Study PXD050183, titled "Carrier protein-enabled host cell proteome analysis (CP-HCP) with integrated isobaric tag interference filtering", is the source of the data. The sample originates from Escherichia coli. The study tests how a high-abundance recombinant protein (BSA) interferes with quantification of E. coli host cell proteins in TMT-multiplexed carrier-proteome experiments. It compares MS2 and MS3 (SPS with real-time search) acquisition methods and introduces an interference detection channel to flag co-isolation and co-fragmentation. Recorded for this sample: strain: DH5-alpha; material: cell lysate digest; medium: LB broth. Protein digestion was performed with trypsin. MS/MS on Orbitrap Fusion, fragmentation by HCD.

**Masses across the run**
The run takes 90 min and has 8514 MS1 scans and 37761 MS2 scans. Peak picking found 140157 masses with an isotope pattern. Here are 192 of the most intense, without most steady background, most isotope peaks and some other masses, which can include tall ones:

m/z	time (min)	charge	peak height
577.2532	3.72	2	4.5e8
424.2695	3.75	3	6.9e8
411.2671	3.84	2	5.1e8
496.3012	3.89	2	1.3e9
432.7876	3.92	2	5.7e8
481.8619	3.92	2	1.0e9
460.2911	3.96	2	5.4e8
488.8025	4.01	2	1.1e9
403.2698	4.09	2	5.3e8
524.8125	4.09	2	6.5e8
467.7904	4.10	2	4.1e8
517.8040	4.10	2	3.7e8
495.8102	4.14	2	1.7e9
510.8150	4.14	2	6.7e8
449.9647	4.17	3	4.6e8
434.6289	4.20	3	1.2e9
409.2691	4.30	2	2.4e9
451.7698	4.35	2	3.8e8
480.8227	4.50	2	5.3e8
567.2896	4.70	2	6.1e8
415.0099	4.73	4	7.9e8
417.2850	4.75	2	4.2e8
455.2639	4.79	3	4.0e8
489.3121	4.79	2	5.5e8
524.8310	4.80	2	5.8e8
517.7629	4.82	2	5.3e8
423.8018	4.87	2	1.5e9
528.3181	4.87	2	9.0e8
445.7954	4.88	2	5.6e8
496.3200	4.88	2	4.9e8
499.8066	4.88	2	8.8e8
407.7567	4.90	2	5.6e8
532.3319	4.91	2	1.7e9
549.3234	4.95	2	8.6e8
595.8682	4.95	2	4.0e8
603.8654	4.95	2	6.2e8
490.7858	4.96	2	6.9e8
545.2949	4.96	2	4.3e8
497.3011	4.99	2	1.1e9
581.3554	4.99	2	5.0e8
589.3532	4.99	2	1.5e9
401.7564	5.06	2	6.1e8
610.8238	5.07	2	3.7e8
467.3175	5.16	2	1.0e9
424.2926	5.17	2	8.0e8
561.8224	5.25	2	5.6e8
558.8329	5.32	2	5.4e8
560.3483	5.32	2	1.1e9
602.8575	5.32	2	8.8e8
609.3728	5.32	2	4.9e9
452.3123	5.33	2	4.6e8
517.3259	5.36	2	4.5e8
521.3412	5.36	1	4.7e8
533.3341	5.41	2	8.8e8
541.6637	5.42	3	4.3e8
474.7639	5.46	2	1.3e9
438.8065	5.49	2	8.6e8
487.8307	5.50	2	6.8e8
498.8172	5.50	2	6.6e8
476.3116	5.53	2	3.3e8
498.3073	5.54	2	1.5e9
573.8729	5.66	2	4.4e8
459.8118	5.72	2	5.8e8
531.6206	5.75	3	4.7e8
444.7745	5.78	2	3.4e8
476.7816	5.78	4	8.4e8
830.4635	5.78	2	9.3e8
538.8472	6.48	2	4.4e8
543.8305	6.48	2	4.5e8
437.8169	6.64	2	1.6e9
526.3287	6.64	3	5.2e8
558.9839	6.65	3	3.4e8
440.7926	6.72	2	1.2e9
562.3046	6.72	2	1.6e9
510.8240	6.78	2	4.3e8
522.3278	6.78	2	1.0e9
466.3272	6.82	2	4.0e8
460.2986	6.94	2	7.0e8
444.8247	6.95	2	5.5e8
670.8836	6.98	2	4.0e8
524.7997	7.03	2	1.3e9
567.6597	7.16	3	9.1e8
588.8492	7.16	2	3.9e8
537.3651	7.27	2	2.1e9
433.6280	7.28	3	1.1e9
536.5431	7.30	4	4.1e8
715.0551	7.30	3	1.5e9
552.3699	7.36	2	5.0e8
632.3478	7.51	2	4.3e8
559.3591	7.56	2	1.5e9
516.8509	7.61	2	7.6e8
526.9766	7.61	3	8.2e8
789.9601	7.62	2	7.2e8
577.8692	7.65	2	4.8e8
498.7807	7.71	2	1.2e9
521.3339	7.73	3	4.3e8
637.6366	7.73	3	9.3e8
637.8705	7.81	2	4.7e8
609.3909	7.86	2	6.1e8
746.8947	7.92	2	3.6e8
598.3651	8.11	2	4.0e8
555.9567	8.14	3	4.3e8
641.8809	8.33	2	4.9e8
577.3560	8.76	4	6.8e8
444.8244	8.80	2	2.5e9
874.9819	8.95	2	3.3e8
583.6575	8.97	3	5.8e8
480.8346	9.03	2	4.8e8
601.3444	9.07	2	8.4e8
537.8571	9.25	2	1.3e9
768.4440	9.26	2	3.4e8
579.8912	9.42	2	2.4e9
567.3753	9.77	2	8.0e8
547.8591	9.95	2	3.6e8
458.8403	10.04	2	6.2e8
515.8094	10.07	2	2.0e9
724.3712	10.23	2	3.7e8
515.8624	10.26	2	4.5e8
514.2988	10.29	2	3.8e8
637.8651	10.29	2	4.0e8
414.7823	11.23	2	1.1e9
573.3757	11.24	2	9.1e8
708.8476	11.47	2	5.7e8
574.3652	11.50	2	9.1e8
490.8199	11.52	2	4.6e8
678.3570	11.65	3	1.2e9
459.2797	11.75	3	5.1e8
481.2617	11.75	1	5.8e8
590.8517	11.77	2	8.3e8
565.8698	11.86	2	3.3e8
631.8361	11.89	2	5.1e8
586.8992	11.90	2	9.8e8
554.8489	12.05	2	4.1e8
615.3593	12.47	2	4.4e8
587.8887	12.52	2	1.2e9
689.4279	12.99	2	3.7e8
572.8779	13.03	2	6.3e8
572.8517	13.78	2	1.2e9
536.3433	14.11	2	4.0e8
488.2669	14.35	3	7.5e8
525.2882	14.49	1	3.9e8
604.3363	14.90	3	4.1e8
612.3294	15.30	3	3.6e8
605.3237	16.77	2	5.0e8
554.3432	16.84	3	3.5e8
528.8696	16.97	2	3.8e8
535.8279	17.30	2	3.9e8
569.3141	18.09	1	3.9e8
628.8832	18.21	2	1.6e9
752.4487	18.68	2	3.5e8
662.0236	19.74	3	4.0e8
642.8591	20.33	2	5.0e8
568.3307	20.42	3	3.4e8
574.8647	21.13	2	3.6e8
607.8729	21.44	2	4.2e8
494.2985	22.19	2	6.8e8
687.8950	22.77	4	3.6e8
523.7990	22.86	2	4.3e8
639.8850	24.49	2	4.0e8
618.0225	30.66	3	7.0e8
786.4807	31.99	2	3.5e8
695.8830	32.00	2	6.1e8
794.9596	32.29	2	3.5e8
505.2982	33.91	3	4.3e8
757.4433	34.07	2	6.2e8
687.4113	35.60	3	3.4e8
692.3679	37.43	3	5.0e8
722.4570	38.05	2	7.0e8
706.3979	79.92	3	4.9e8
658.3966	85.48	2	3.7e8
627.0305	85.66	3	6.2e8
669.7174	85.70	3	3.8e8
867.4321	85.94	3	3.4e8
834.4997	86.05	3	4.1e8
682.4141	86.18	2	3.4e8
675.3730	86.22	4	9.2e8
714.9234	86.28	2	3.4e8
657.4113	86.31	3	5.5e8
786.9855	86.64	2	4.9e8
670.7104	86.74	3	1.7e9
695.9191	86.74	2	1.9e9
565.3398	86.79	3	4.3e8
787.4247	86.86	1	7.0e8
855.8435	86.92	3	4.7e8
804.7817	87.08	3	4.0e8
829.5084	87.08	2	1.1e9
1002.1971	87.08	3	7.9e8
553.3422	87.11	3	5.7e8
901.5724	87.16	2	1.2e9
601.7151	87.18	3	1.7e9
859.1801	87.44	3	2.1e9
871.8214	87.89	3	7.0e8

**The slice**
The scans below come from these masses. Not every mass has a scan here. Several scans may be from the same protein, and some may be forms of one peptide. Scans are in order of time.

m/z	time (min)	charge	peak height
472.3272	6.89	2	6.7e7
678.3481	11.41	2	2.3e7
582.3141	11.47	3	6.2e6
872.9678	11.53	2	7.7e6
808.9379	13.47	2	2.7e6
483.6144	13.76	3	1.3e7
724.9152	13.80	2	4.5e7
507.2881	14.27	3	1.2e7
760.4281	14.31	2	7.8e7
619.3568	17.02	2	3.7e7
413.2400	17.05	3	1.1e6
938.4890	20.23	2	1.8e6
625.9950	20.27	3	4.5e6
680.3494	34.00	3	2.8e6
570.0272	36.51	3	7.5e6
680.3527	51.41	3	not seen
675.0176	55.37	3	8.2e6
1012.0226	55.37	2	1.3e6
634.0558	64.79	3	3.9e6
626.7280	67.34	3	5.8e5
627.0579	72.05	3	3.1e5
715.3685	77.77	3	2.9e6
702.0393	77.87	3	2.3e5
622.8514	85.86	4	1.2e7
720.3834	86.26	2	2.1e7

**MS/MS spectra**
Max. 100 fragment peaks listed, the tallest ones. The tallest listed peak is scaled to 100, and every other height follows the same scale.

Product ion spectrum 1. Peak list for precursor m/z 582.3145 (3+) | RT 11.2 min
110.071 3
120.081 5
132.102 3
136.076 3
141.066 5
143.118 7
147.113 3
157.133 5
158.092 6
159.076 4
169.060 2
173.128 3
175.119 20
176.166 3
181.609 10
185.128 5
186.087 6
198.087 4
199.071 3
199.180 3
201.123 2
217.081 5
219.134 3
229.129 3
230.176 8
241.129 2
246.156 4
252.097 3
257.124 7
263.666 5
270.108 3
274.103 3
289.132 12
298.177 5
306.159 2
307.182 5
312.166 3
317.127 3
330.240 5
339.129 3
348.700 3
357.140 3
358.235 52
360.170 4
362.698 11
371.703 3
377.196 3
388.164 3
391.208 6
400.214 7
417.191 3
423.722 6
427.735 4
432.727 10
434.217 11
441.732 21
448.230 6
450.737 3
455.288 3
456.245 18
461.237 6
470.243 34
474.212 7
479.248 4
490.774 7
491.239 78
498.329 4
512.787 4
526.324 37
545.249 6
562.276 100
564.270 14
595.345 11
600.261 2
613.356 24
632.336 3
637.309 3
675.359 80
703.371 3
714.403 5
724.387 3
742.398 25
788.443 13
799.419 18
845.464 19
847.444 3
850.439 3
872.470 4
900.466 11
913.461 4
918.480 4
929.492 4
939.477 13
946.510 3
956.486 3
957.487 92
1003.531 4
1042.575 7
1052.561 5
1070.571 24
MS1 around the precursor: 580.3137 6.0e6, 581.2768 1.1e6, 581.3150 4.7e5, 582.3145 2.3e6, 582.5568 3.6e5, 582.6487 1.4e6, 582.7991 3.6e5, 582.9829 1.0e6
Fragment ions: 562.276: y(6), 957.487: b(8), 675.359: y(7), 491.239: y(5), 358.235: b(1), 526.324: b(3), 742.398: b(5), 613.356: b(4), 1070.571: b(9), 175.119: y(1), 845.464: y(9), 799.419: b(6), 939.477: b(8)-H2O, 788.443: y(8), 289.132: y(2)-NH3, 434.217: y(4), 900.466: b(7), 595.345: b(4)-H2O, 1042.575: a(9), 257.124: internal-AGGA, 474.212: y(5)-NH3, 186.087: internal-AGG, 158.092: y(1)-NH3, 545.249: y(6)-NH3, 330.240: a(1), 157.133: internal-IA-CO, 185.128: internal-IA, 1052.561: b(9)-H2O, 141.066: internal-AS-H2O, 217.081: internal-SE, 498.329: a(3), 929.492: y(10)-NH3, 872.470: a(7), 360.170: y(3)-NH3, 1003.531: y(11), 159.076: internal-AS, 455.288: b(2), 274.103: internal-SEG, 637.309: y(14)-NH3^2+, 377.196: y(3), 199.071: internal-SE-H2O, 724.387: b(5)-H2O, 317.127: internal-GGAM, 417.191: y(4)-NH3, 946.510: y(10), 306.159: y(2)
Possible peptides:
1. [TMT6plex]-QPASEGTGIIAGGAMR [near certain, 99%]
Source protein: Small ribosomal subunit protein uS5 (rpsE, P0A7W3)

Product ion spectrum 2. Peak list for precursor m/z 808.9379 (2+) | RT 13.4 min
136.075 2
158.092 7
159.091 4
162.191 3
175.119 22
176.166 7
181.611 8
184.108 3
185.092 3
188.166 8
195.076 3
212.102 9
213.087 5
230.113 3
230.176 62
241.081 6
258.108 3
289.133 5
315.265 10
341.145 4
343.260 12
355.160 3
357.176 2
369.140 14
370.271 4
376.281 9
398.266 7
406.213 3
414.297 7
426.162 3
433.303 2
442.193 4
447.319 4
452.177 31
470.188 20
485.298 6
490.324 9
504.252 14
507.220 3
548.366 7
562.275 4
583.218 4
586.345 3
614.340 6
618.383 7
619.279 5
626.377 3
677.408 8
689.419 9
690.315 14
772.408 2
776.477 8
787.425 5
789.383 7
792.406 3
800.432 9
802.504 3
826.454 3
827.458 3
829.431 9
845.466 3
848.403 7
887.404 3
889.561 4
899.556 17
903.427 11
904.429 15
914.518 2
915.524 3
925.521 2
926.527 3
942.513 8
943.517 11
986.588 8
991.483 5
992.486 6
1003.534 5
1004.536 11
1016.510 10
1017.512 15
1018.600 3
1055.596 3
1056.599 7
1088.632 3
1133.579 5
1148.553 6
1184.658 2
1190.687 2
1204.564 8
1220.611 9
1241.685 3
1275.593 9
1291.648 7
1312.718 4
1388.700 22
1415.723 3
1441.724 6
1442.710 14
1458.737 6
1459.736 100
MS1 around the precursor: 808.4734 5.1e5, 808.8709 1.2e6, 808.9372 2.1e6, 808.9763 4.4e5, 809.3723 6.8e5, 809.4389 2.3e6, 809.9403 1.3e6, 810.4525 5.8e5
Relative to scan 1, this peptide measures about 128.06 Da lighter. The peaks in common include scan 1's y(1), y(6), y(9) and y(11). Shifted by that mass: that scan's b(3) to 398.266 (b(2) here), b(4) to 485.298 (b(3) here), b(5) to 614.340 (b(4) here), b(7) to 772.408 (b(6) here), b(8) to 829.431 (b(7) here).
Fragment ions: 175.119: y(1), 800.432: precursor-NH3^2+, 829.431: b(7), 942.513: b(8), 398.266: b(2), 158.092: y(1)-NH3, 614.340: b(4), 485.298: b(3), 289.133: y(2)-NH3, 1003.534: y(11), 562.275: y(6), 370.271: a(2), 845.466: y(9), 1055.596: b(9), 586.345: a(4), 915.524: a(8) iso1, 772.408: b(6), 914.518: a(8)
Possible peptides:
1. [TMT6plex]-PASEGTGIIAGGAMR [likely, 80%]
Source protein: Small ribosomal subunit protein uS5 (rpsE, P0A7W3), if the peptide is right

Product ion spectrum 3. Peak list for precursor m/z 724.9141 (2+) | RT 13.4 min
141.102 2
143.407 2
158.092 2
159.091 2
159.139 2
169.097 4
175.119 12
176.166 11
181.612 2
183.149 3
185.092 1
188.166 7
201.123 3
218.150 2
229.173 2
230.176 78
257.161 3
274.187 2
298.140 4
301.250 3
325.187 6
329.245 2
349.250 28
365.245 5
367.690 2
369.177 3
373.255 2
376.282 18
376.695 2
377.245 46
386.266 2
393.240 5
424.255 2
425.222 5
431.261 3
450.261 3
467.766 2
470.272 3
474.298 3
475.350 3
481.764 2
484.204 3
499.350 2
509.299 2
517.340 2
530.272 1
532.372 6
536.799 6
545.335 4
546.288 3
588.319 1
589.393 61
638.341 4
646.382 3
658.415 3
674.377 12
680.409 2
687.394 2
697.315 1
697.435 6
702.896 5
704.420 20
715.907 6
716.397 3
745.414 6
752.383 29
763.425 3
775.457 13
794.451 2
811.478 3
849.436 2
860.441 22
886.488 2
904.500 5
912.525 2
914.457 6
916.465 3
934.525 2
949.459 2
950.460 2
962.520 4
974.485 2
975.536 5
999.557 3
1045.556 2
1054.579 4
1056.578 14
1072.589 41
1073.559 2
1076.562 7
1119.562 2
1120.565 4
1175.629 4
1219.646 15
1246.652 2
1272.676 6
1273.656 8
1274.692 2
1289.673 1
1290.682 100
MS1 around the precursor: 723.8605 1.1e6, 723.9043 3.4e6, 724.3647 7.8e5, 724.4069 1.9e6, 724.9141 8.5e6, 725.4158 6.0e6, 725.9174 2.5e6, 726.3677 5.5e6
Fragment ions: 752.383: b(5), 1056.578: y(10), 175.119: y(1), 1076.562: b(8), 715.907: precursor-H2O^2+, 697.435: y(6), 962.520: b(7), 1175.629: b(9), 638.341: b(4), 716.397: precursor-NH3^2+, 257.161: y(2)-NH3, 999.557: y(9), 470.272: y(4)-NH3, 811.478: y(7), 912.525: y(8), 1274.692: b(10), 158.092: y(1)-NH3, 849.436: b(6), 934.525: a(7), 794.451: y(7)-NH3, 274.187: y(2), 373.255: y(3), 680.409: y(6)-NH3
Possible peptides:
1. [TMT6plex]-YGSTNPINVVR [near certain, 99%]
Source protein: Small ribosomal subunit protein uS5 (rpsE, P0A7W3)

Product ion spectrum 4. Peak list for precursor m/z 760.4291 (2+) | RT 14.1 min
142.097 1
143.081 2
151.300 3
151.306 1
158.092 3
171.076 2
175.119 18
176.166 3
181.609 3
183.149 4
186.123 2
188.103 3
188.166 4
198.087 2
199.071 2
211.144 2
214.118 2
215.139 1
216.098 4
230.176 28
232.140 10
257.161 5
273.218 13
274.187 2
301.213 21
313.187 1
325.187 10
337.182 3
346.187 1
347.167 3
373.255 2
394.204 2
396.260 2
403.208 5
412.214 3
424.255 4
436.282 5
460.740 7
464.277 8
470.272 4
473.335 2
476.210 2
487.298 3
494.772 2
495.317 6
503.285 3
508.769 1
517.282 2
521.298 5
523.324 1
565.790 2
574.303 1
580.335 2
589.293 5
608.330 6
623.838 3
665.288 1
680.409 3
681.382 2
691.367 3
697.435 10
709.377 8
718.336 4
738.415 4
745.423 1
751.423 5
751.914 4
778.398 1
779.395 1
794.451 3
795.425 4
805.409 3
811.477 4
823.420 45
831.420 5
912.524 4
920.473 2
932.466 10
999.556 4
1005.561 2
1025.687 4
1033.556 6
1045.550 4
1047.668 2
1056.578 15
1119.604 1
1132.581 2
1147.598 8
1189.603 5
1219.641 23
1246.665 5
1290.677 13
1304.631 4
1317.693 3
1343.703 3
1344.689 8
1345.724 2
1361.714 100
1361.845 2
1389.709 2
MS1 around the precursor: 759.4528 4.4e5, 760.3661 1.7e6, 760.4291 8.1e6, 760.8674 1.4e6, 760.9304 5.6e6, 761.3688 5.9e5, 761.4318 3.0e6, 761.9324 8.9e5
Relative to scan 3, the neutral mass is about 71.03 Da heavier. The peaks in common include scan 3's y(1), y(2), y(3), y(6), y(7), y(8), y(9) and y(10). Shifted by that mass: scan 3's b(4) to 709.377 (b(5) here), b(5) to 823.420 (b(6) here), b(6) to 920.473 (b(7) here), b(7) to 1033.556 (b(8) here), b(8) to 1147.598 (b(9) here).
Fragment ions: 823.420: b(6), 1219.641: y(11), 175.119: y(1), 1056.578: y(10), 697.435: y(6), 325.187: internal-NPI, 464.277: b(2), 1147.598: b(9), 709.377: b(5), 608.330: b(4), 1033.556: b(8), 751.423: precursor-H2O^2+, 257.161: y(2)-NH3, 521.298: b(3), 1246.665: b(10), 436.282: a(2), 999.556: y(9), 912.524: y(8), 424.255: internal-PINV, 216.098: internal-TN, 470.272: y(4)-NH3, 183.149: internal-PI-CO, 751.914: precursor-NH3^2+, 811.477: y(7), 188.103: internal-TN-CO, 680.409: y(6)-NH3, 794.451: y(7)-NH3, 691.367: b(5)-H2O, 158.092: y(1)-NH3, 805.409: b(6)-H2O, 487.298: y(4), 503.285: b(3)-H2O, 373.255: y(3), 274.187: y(2), 920.473: b(7), 1345.724: b(11), 214.118: internal-NV, 1005.561: a(8), 186.123: internal-NV-CO, 198.087: internal-TN-H2O, 211.144: internal-PI, 313.187: internal-NVV, 523.324: internal-PINVV, 1119.604: a(9)
Possible peptides:
1. [TMT6plex]-AYGSTNPINVVR [near certain, 99%]
Source protein: Small ribosomal subunit protein uS5 (rpsE, P0A7W3)

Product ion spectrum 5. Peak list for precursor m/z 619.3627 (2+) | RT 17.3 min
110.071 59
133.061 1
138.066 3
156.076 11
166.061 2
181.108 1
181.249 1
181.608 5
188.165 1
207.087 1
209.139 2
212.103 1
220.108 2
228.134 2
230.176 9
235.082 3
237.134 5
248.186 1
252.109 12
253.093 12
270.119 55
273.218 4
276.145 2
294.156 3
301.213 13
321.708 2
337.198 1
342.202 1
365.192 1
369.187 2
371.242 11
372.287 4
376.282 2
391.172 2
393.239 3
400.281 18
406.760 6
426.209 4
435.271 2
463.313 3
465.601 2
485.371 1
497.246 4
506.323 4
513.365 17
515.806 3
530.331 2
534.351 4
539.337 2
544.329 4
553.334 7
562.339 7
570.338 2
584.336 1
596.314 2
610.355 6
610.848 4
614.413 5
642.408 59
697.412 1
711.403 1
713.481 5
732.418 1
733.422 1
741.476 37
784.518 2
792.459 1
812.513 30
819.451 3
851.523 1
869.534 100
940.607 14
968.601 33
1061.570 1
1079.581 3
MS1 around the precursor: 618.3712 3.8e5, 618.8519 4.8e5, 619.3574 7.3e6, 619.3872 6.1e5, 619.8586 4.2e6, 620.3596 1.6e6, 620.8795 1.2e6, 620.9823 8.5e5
Fragment ions: 869.534: b(7), 642.408: b(4), 110.071: immonium H, 270.119: y(2), 741.476: b(5), 968.601: b(8), 812.513: b(6), 400.281: b(2), 513.365: b(3), 940.607: a(8), 301.213: b(1), 252.109: y(2)-H2O, 253.093: y(2)-NH3, 553.334: b(9)^2+, 610.355: precursor-H2O^2+, 713.481: a(5), 614.413: a(4), 237.134: internal-VH, 372.287: a(2), 610.848: precursor-NH3^2+, 497.246: y(5), 426.209: y(4), 544.329: b(9)-H2O^2+, 294.156: internal-GVH, 369.187: y(3), 784.518: a(6), 228.134: internal-VAG, 209.139: internal-VH-CO, 596.314: y(6), 485.371: a(3), 365.192: internal-AGVH, 851.523: b(7)-H2O, 342.202: internal-VLE, 133.061: y(1)
Possible peptides:
1. [TMT6plex]-AVLEVAGVHN [near certain, 99%]
Source protein: Small ribosomal subunit protein uS5 (rpsE, P0A7W3)

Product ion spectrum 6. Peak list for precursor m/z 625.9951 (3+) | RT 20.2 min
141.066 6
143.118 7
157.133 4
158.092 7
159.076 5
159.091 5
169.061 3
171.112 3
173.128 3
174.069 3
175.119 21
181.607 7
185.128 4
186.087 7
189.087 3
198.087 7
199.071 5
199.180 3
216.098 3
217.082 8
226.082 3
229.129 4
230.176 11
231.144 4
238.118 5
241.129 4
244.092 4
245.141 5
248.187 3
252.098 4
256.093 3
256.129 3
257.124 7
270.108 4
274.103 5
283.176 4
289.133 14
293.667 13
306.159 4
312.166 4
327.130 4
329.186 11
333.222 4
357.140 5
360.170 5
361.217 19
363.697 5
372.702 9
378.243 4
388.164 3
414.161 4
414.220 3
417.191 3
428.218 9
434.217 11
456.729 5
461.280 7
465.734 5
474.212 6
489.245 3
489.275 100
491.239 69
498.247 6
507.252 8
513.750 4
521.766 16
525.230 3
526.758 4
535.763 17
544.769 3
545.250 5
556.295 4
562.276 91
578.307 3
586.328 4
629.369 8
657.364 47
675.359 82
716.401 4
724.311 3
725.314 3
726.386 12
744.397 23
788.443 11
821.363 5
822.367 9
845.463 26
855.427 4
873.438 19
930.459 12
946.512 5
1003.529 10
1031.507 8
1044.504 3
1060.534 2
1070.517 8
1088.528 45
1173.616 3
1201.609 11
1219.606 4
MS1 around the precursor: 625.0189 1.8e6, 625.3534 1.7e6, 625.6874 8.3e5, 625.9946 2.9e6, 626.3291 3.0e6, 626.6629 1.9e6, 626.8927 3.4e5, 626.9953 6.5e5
Compared with scan 1, this peptide measures about 131.04 Da heavier. Shared peaks include scan 1's y(4), y(5), y(6), y(7), y(8), y(9), y(10) and y(11). Moved by the same mass: that scan's b(1) to 489.275 (b(2) here), b(2) to 586.328 (b(3) here), b(3) to 657.364 (b(4) here), b(4) to 744.397 (b(5) here), b(5) to 873.438 (b(6) here).
Fragment ions: 489.275: b(2), 562.276: y(6), 675.359: y(7), 491.239: y(5), 657.364: b(4), 1088.528: b(9), 845.463: y(9), 744.397: b(5), 175.119: y(1), 361.217: b(1), 873.438: b(6), 289.133: y(2)-NH3, 930.459: b(7), 726.386: b(5)-H2O, 788.443: y(8), 1201.609: b(10), 434.217: y(4), 1003.529: y(11), 217.082: internal-SE, 1070.517: b(9)-H2O, 1031.507: b(8), 186.087: internal-AGG, 143.118: internal-GI-CO, 461.280: a(2), 198.087: internal-GTG-H2O, 158.092: y(1)-NH3, 257.124: internal-AGGA, 474.212: y(5)-NH3, 141.066: internal-AS-H2O, 946.512: y(10), 199.071: internal-SE-H2O, 159.076: internal-AS, 545.250: y(6)-NH3, 360.170: y(3)-NH3, 238.118: internal-PAS-H2O, 274.103: internal-SEG, 716.401: a(5), 586.328: b(3), 1219.606: y(13), 306.159: y(2), 157.133: internal-IA-CO, 185.128: internal-IA, 855.427: b(6)-H2O, 333.222: a(1), 171.112: internal-GI, 1173.616: a(10), 189.087: internal-SE-CO, 256.129: internal-PAS, 256.093: internal-SEG-H2O, 216.098: internal-GTG, 417.191: y(4)-NH3, 1060.534: a(9)
Possible peptides:
1. [TMT6plex]-MQPASEGTGIIAGGAMR [near certain, 99%]
Source protein: Small ribosomal subunit protein uS5 (rpsE, P0A7W3)

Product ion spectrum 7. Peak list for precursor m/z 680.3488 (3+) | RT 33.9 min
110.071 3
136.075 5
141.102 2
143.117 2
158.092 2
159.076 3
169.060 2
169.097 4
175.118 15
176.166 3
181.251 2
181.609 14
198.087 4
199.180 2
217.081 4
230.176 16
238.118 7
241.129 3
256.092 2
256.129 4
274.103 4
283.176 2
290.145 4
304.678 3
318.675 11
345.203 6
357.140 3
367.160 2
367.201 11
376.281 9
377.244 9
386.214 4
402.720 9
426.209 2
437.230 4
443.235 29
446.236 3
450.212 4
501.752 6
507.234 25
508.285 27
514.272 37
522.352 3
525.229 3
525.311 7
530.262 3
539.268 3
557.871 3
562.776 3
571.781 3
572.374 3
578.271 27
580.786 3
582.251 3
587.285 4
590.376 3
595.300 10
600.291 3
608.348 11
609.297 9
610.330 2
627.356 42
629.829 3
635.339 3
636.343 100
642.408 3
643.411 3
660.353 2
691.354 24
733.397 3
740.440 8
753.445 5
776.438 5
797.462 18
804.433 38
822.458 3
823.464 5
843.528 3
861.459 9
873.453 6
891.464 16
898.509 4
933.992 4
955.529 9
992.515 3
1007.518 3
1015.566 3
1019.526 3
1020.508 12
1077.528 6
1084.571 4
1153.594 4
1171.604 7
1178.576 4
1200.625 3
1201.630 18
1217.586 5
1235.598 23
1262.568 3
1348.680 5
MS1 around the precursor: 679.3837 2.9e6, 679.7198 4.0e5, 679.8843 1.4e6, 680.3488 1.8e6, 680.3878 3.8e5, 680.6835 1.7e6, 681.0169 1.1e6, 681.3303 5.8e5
Fragment ions: 636.343: b(3), 627.356: y(7)-CH4SO, 804.433: b(5), 514.272: y(6)-CH4SO, 443.235: y(5)-CH4SO, 508.285: b(2), 578.271: y(6), 507.234: y(5), 691.354: y(7), 1235.598: b(10), 797.462: y(9)-CH4SO, 891.464: b(6), 175.118: y(1), 1020.508: b(7), 608.348: a(3), 955.529: y(11)-CH4SO, 402.720: y(8)^2+, 377.244: b(1), 609.297: y(13)-H2O^2+, 861.459: y(9), 740.440: y(8)-CH4SO, 1171.604: y(13)-CH4SO, 238.118: internal-PAS-H2O, 873.453: b(6)-H2O, 501.752: y(11)-NH3^2+, 1077.528: b(8), 776.438: a(5), 1348.680: b(11), 1217.586: b(10)-H2O, 217.081: internal-SE, 274.103: internal-SEG, 256.129: internal-PAS, 1084.571: y(12)-CH4SO, 898.509: y(10)-CH4SO, 1178.576: b(9), 169.097: internal-PA, 386.214: y(4)-CH4SO, 450.212: y(4), 1019.526: y(11), 159.076: internal-AS, 733.397: b(4), 992.515: a(7), 158.092: y(1)-NH3, 141.102: internal-PA-CO, 256.092: internal-SEG-H2O
Possible peptides:
1. [TMT6plex]-FMQPASEGTGIIAGGAM[Oxidation]R [near certain, 99%]
Source protein: Small ribosomal subunit protein uS5 (rpsE, P0A7W3)

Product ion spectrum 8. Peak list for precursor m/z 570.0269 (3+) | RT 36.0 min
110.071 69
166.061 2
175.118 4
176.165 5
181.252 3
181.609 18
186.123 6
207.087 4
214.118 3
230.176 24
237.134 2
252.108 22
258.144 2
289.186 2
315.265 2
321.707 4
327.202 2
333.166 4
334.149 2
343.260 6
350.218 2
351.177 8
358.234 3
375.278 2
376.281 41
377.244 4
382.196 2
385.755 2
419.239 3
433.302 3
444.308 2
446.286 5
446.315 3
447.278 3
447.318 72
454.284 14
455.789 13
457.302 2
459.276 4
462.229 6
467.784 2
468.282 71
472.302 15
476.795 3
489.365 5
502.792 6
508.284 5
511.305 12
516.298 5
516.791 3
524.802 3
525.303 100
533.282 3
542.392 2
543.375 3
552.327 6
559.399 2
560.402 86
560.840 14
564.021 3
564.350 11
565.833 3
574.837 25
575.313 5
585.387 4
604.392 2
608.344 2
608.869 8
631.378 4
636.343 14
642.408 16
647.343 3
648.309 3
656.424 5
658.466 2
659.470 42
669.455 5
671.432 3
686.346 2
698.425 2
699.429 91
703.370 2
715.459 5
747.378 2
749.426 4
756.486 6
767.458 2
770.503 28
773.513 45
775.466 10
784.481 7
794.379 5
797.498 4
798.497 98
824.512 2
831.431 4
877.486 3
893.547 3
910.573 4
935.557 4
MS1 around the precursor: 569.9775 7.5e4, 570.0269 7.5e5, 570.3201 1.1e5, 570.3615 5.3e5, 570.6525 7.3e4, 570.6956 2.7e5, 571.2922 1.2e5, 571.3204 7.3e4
Fragment ions: 525.303: b(8)^2+, 798.497: b(6), 699.429: b(5), 560.402: y(3), 447.318: y(2), 468.282: b(7)^2+, 110.071: immonium H, 773.513: y(5), 659.470: y(4), 376.281: y(1), 770.503: a(6), 574.837: b(9)^2+, 252.108: internal-HN, 642.408: b(4), 472.302: b(2), 560.840: y(9)-NH3^2+, 454.284: b(2)-H2O, 455.789: y(6)^2+, 564.350: precursor-NH3^3+, 756.486: y(5)-NH3, 186.123: internal-NV-CO, 343.260: b(1), 516.298: b(8)-H2O^2+, 459.276: b(7)-H2O^2+, 935.557: b(7), 631.378: b(10)^2+, 910.573: y(6), 214.118: internal-NV, 543.375: a(3), 447.278: y(6)-NH3^2+, 565.833: b(9)-H2O^2+, 516.791: b(8)-NH3^2+, 893.547: y(6)-NH3, 671.432: a(5), 564.021: precursor-H2O^3+, 237.134: internal-VH, 315.265: a(1), 444.308: a(2), 542.392: y(3)-H2O, 327.202: internal-NVL
Possible peptides:
1. [TMT6plex]-LEVAGVHNVLAK[TMT6plex] [near certain, 99%]
Source protein: Small ribosomal subunit protein uS5 (rpsE, P0A7W3)

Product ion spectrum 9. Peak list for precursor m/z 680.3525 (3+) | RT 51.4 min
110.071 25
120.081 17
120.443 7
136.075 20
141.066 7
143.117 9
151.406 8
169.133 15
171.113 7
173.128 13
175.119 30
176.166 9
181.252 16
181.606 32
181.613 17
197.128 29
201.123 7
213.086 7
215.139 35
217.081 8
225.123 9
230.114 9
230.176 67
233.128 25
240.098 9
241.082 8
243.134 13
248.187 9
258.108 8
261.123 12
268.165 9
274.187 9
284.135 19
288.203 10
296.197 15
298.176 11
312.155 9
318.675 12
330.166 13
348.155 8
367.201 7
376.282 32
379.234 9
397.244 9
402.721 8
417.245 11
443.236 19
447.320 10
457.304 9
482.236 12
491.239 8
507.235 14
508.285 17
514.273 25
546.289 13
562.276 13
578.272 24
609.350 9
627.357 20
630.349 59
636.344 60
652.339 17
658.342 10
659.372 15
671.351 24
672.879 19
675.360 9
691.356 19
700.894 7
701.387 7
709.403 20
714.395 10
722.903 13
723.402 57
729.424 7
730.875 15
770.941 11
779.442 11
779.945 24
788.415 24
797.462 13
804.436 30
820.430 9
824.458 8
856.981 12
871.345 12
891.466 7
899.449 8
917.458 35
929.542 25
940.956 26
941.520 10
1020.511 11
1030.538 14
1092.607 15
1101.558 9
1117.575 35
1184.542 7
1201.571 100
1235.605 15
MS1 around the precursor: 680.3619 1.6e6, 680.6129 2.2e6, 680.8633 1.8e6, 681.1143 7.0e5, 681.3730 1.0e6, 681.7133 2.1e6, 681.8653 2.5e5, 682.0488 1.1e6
The same precursor as scan 7, but 17 min later. Shared peaks include that scan's b(6), b(7), b(10), y(1), y(5), y(6), y(7) and y(8)^2+.
Fragment ions: 636.344: b(3), 804.436: b(5), 175.119: y(1), 514.273: y(6)-CH4SO, 578.272: y(6), 627.357: y(7)-CH4SO, 691.356: y(7), 443.236: y(5)-CH4SO, 508.285: b(2), 120.081: immonium F, 1235.605: b(10), 507.235: y(5), 1020.511: b(7), 402.721: y(8)^2+, 891.466: b(6)
Possible peptides:
1. [TMT6plex]-FMQPASEGTGIIAGGAM[Oxidation]R [very likely, 90%]
Source protein: Small ribosomal subunit protein uS5 (rpsE, P0A7W3)

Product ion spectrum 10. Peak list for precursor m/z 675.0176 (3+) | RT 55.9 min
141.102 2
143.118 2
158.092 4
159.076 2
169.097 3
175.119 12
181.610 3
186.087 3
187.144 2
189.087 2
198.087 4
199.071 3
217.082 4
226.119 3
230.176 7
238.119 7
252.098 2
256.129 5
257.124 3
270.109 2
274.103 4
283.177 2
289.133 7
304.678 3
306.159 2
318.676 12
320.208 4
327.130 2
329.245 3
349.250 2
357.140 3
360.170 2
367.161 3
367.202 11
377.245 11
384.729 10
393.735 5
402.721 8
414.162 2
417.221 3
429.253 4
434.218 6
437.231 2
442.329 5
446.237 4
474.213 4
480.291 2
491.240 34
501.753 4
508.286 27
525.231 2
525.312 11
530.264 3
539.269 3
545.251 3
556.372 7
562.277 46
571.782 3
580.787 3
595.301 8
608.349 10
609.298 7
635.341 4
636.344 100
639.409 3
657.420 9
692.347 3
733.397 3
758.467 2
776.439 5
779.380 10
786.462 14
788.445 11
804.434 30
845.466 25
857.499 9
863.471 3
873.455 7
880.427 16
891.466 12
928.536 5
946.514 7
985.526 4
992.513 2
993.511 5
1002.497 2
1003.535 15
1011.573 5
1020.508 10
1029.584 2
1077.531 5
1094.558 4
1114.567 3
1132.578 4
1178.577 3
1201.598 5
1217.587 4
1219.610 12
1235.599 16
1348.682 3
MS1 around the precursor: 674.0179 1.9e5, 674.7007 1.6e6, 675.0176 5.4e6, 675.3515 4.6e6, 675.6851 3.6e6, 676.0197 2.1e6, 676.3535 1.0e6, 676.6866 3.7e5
Relative to scan 7, this peptide measures about 15.99 Da lighter. Shared peaks include that scan's b(5), b(6), b(7), b(8), b(9), b(10), b(11) and y(1). Shifted by that mass: that scan's y(4) to 434.218, y(5) to 491.240, y(6) to 562.277, y(9) to 845.466, y(11) to 1003.535.
Fragment ions: 636.344: b(3), 562.277: y(6), 491.240: y(5), 804.434: b(5), 508.286: b(2), 845.466: y(9), 1235.599: b(10), 1003.535: y(11), 891.466: b(6), 175.119: y(1), 1219.610: y(13), 788.445: y(8), 377.245: b(1), 1020.508: b(7), 608.349: a(3), 238.119: internal-PAS-H2O, 289.133: y(2)-NH3, 946.514: y(10), 873.455: b(6)-H2O, 434.218: y(4), 1201.598: y(13)-H2O, 776.439: a(5), 1077.531: b(8), 256.129: internal-PAS, 217.082: internal-SE, 985.526: y(11)-H2O, 1132.578: y(12), 1217.587: b(10)-H2O, 474.213: y(5)-NH3, 274.103: internal-SEG, 158.092: y(1)-NH3, 169.097: internal-PA, 545.251: y(6)-NH3, 1348.682: b(11), 733.397: b(4), 257.124: internal-AGGA, 226.119: internal-QP, 186.087: internal-AGG, 1114.567: y(12)-H2O, 199.071: internal-SE-H2O, 1178.577: b(9), 863.471: a(6), 480.291: a(2), 349.250: a(1), 360.170: y(3)-NH3, 141.102: internal-PA-CO, 992.513: a(7), 306.159: y(2), 159.076: internal-AS, 1002.497: b(7)-H2O, 189.087: internal-SE-CO
Possible peptides:
1. [TMT6plex]-FMQPASEGTGIIAGGAMR [near certain, 99%]
Source protein: Small ribosomal subunit protein uS5 (rpsE, P0A7W3)

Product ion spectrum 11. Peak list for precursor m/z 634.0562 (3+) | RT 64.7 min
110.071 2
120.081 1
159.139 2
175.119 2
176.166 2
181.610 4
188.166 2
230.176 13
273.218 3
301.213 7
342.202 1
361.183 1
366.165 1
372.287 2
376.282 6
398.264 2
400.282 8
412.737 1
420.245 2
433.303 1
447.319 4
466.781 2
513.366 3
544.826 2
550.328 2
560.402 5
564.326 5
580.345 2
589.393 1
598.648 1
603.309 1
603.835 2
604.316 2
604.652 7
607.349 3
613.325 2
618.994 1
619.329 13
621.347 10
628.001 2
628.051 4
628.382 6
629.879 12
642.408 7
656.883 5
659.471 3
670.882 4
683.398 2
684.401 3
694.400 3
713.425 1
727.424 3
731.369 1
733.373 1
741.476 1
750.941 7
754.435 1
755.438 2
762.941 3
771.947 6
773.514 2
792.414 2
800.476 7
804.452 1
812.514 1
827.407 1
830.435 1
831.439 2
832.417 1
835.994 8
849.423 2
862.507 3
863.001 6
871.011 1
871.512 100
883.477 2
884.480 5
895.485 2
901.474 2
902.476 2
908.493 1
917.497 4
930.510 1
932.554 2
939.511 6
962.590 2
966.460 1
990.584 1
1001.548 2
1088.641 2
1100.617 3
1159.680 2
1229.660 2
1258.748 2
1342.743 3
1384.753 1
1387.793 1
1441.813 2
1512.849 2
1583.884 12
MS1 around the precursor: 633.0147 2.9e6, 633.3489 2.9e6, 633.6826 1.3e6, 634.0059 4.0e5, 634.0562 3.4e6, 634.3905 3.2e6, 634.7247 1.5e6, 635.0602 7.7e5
Fragment ions: none made
Possible peptides: none found

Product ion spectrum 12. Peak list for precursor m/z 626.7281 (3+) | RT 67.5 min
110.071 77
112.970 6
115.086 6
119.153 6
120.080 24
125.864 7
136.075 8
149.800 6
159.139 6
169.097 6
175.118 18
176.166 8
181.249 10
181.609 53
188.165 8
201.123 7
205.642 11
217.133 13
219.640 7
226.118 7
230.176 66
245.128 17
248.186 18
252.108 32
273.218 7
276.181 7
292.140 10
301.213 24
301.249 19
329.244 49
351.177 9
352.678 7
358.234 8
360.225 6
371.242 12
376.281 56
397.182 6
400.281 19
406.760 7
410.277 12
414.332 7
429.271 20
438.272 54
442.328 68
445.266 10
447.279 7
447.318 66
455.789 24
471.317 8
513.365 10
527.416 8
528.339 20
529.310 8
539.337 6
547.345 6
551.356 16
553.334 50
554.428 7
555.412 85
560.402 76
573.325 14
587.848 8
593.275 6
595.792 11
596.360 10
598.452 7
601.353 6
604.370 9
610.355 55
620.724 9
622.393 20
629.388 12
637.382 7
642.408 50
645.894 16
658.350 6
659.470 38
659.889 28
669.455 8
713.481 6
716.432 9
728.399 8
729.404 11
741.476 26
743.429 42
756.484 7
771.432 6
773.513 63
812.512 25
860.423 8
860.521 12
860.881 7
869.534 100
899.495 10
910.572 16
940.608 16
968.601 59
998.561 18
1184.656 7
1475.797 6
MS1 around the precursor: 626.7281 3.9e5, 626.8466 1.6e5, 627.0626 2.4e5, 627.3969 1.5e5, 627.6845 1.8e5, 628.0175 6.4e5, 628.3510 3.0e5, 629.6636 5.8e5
Against scan 8, this peptide measures about 170.10 Da heavier. Recurring here: scan 8's y(1), y(2), y(3), y(4), y(5), y(6) and y(6)^2+. Moved by the same mass: that scan's b(1) to 513.365 (b(3) here), b(2) to 642.408 (b(4) here), b(4) to 812.512 (b(6) here), b(5) to 869.534 (b(7) here), b(6) to 968.601 (b(8) here).
Fragment ions: 869.534: b(7), 110.071: immonium H, 560.402: y(3), 447.318: y(2), 773.513: y(5), 968.601: b(8), 376.281: y(1), 610.355: b(10)^2+, 642.408: b(4), 553.334: b(9)^2+, 743.429: b(13)-NH3^2+, 659.470: y(4), 252.108: internal-HN, 659.889: b(11)^2+, 741.476: b(5), 812.512: b(6), 455.789: y(6)^2+, 301.213: b(1), 400.281: b(2), 940.608: a(8), 910.572: y(6), 513.365: b(3), 620.724: precursor-H2O^3+, 351.177: internal-VHN, 716.432: b(12)^2+, 273.218: a(1), 447.279: y(6)-NH3^2+, 756.484: y(5)-NH3, 713.481: a(5), 601.353: b(10)-H2O^2+
Possible peptides:
1. [TMT6plex]-AVLEVAGVHNVLAK[TMT6plex] [near certain, 99%]
Source protein: Small ribosomal subunit protein uS5 (rpsE, P0A7W3)

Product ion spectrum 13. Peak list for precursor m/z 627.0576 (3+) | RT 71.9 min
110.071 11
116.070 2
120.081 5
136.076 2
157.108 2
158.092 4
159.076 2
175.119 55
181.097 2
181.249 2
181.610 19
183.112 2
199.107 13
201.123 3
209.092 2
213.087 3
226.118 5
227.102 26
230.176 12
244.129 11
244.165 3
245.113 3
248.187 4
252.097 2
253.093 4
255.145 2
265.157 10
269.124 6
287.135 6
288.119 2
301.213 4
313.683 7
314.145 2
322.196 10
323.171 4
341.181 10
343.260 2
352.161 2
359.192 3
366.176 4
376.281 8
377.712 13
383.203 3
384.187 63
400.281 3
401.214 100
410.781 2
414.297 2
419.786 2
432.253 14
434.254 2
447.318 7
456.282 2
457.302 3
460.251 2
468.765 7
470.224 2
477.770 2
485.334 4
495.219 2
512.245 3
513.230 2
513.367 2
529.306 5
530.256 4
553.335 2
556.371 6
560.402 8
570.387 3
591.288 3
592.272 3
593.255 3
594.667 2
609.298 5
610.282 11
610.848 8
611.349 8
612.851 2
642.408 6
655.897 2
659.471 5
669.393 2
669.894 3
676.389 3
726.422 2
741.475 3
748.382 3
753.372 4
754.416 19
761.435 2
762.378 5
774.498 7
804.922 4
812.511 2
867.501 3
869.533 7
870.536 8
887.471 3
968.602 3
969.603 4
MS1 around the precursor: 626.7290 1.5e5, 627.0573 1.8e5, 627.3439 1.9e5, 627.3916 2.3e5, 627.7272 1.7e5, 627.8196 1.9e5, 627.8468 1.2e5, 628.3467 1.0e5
Compared with scan 12, this peptide measures about 0.99 Da heavier. Shared peaks include scan 12's b(6), b(7), b(8), b(9)^2+, y(1), y(2), y(3) and y(4). Shifted by that mass, divided by the ion's charge: scan 12's b(10)^2+ to 610.848, y(5) to 774.498, y(6)^2+ to 456.282.
Fragment ions: 110.071: immonium H, 611.349: b(10)^2+ iso1, 560.402: y(3), 610.848: b(10)^2+, 870.536: b(7) iso1, 376.281: y(1), 774.498: y(5), 447.318: y(2), 869.533: b(7), 642.408: b(4), 659.471: y(4), 301.213: b(1), 968.602: b(8), 400.281: b(2), 741.475: b(5), 812.511: b(6), 456.282: y(6)^2+, 513.367: b(3), 553.335: b(9)^2+
Possible peptides:
1. [TMT6plex]-AVLEVAGVHN[Deamidated]VLAK[TMT6plex] [very likely, 90%]
Source protein: Small ribosomal subunit protein uS5 (rpsE, P0A7W3)

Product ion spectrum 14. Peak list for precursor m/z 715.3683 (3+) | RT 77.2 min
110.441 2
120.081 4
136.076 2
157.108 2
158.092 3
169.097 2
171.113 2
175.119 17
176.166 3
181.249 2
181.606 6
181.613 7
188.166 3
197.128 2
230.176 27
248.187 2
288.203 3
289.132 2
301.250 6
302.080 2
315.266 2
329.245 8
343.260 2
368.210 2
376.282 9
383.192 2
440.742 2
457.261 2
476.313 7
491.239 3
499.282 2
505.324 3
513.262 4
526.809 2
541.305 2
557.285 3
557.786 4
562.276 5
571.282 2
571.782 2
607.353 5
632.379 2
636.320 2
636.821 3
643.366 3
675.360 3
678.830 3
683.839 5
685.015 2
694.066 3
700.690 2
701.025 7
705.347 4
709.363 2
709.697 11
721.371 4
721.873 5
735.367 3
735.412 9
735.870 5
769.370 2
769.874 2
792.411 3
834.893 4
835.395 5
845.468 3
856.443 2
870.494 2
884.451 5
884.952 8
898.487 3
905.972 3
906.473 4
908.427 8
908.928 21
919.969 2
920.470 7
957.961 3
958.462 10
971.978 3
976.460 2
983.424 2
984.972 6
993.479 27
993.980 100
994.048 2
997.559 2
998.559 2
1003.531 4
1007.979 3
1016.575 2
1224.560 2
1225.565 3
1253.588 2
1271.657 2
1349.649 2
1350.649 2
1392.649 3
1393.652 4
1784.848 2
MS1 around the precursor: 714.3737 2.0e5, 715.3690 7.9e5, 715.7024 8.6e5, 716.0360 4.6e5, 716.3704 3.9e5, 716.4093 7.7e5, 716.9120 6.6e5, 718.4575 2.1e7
Compared with scan 10, the neutral mass is about 121.05 Da heavier. The peaks in common include scan 10's y(1), y(5), y(6), y(9) and y(11).
Fragment ions: 175.119: y(1), 709.697: precursor-NH3^3+, 735.412: b(4), 329.245: b(1), 908.427: y(18)^2+, 476.313: b(2), 835.395: y(17)^2+ iso1, 607.353: b(3), 562.276: y(6), 1003.531: y(11), 1393.652: y(15)-NH3 iso1, 834.893: y(17)^2+, 705.347: y(15)^2+, 120.081: immonium F, 1392.649: y(15)-NH3, 845.468: y(9), 675.360: y(7), 491.239: y(5), 158.092: y(1)-NH3, 1225.565: y(13)-NH3 iso1, 709.363: precursor-H2O^3+, 1224.560: y(13)-NH3, 769.874: y(16)^2+ iso1, 289.132: y(2)-NH3, 769.370: y(16)^2+, 157.108: y(1)-H2O
Possible peptides:
1. [TMT6plex]-VFMQPASEGTGIIAGGAMR and a sodium ion in place of a proton (+21.982 Da), position not fixed by the fragments [very likely, 90%]
Source protein: Small ribosomal subunit protein uS5 (rpsE, P0A7W3)

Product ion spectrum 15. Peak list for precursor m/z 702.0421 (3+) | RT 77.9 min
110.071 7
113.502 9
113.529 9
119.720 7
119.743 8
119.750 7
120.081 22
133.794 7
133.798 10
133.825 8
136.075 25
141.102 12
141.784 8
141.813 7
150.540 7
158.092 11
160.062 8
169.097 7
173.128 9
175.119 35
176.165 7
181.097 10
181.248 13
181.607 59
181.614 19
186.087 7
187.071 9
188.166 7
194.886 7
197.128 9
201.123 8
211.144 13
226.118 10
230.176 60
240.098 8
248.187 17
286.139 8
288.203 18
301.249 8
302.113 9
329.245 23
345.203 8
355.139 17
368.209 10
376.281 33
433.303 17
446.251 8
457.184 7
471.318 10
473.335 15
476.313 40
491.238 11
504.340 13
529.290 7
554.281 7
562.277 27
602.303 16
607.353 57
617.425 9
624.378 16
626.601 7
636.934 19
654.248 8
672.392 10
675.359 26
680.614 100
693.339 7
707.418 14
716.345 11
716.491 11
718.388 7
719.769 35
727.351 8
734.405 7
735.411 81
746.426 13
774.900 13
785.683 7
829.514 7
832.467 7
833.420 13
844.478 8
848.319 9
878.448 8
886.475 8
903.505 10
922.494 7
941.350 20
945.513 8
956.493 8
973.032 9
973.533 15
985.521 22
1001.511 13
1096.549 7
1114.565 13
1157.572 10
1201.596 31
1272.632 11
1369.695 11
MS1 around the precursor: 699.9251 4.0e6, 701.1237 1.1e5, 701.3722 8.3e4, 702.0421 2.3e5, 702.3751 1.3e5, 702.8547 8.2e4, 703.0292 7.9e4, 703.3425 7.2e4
Relative to scan 14, this peptide measures about 39.98 Da lighter. Shared peaks include scan 14's b(1), b(2), b(3), b(4), y(1), y(5), y(6) and y(7).
Fragment ions: 735.411: b(4), 607.353: b(3), 476.313: b(2), 175.119: y(1), 1201.596: y(13), 562.277: y(6), 675.359: y(7), 329.245: b(1), 985.521: y(11), 120.081: immonium F, 1114.565: y(12), 1272.632: y(14), 491.238: y(5), 158.092: y(1)-NH3, 1369.695: y(15), 903.505: b(6), 301.249: a(1), 886.475: b(6)-NH3, 832.467: b(5), 718.388: b(4)-NH3, 186.087: internal-AGG, 1096.549: y(12)-H2O
Possible peptides:
1. [TMT6plex]-VFMQPASEGT[Dehydrated]GIIAGGAMR [likely, 80%]
Source protein: Small ribosomal subunit protein uS5 (rpsE, P0A7W3), if the peptide is right

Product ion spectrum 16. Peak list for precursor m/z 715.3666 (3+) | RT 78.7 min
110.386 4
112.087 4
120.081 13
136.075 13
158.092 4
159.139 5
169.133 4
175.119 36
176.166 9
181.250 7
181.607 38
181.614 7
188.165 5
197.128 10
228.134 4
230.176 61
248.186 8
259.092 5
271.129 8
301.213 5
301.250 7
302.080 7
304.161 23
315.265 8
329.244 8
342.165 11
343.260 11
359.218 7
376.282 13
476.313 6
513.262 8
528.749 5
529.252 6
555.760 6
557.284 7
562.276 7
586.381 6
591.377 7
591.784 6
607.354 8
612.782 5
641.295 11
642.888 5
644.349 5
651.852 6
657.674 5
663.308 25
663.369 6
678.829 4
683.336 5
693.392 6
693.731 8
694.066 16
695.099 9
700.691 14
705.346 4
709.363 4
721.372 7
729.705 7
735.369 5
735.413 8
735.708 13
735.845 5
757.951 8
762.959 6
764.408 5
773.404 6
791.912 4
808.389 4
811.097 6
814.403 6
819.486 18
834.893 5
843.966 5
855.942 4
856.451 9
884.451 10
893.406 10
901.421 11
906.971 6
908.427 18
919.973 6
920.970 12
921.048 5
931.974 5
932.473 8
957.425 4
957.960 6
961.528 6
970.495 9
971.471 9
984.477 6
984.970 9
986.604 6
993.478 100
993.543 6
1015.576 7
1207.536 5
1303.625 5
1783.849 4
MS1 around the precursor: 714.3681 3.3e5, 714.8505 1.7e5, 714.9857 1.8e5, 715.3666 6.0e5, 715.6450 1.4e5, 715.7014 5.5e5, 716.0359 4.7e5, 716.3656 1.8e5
Fragment ions: 175.119: y(1), 908.427: y(18)^2+, 120.081: immonium F, 735.413: b(4), 607.354: b(3), 329.244: b(1), 301.250: a(1), 562.276: y(6), 476.313: b(2), 612.782: y(13)-NH3^2+, 834.893: y(17)^2+, 705.346: y(15)^2+, 112.087: immonium R-NH3, 709.363: precursor-H2O^3+, 158.092: y(1)-NH3
Possible peptides:
1. [TMT6plex]-VFMQPASEGTGIIAGGAMR, carrying a sodium ion in place of a proton (+21.982 Da) at an undetermined site [toss-up, 40%]
Source protein: Small ribosomal subunit protein uS5 (rpsE, P0A7W3), if the peptide is right

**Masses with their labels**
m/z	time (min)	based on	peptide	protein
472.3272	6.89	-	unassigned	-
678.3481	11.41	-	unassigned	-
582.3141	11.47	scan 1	[TMT6plex]-QPASEGTGIIAGGAMR	rpsE
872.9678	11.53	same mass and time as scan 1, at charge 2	[TMT6plex]-QPASEGTGIIAGGAMR	rpsE
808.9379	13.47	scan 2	[TMT6plex]-PASEGTGIIAGGAMR (uncertain)	rpsE, if the peptide is right
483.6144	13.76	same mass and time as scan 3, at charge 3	[TMT6plex]-YGSTNPINVVR	rpsE
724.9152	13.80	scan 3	[TMT6plex]-YGSTNPINVVR	rpsE
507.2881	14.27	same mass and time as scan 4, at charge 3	[TMT6plex]-AYGSTNPINVVR	rpsE
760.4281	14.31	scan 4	[TMT6plex]-AYGSTNPINVVR	rpsE
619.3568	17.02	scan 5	[TMT6plex]-AVLEVAGVHN	rpsE
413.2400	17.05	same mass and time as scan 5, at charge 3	[TMT6plex]-AVLEVAGVHN	rpsE
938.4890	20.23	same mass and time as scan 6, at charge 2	[TMT6plex]-MQPASEGTGIIAGGAMR	rpsE
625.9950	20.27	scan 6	[TMT6plex]-MQPASEGTGIIAGGAMR	rpsE
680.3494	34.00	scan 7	[TMT6plex]-FMQPASEGTGIIAGGAM[Oxidation]R	rpsE
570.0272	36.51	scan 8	[TMT6plex]-LEVAGVHNVLAK[TMT6plex]	rpsE
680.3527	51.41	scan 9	[TMT6plex]-FMQPASEGTGIIAGGAM[Oxidation]R	rpsE
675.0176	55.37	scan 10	[TMT6plex]-FMQPASEGTGIIAGGAMR	rpsE
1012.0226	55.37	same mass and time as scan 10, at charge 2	[TMT6plex]-FMQPASEGTGIIAGGAMR	rpsE
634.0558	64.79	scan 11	unassigned	-
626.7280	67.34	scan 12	[TMT6plex]-AVLEVAGVHNVLAK[TMT6plex]	rpsE
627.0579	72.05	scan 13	[TMT6plex]-AVLEVAGVHN[Deamidated]VLAK[TMT6plex]	rpsE
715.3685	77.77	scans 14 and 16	[TMT6plex]-VFMQPASEGTGIIAGGAMR and a sodium ion in place of a proton (+21.982 Da), position not fixed by the fragments	rpsE
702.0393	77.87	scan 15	[TMT6plex]-VFMQPASEGT[Dehydrated]GIIAGGAMR (uncertain)	rpsE, if the peptide is right
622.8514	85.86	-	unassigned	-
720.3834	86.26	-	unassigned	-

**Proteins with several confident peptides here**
- Scans 1, 3, 4, 5, 6, 7, 8, 9, 10, 12, 13 and 14: 9 peptides of Small ribosomal subunit protein uS5 (rpsE, P0A7W3). These scans cover residues 94-138 of its 167 residues. Scans 2, 15 and 16 may belong here too.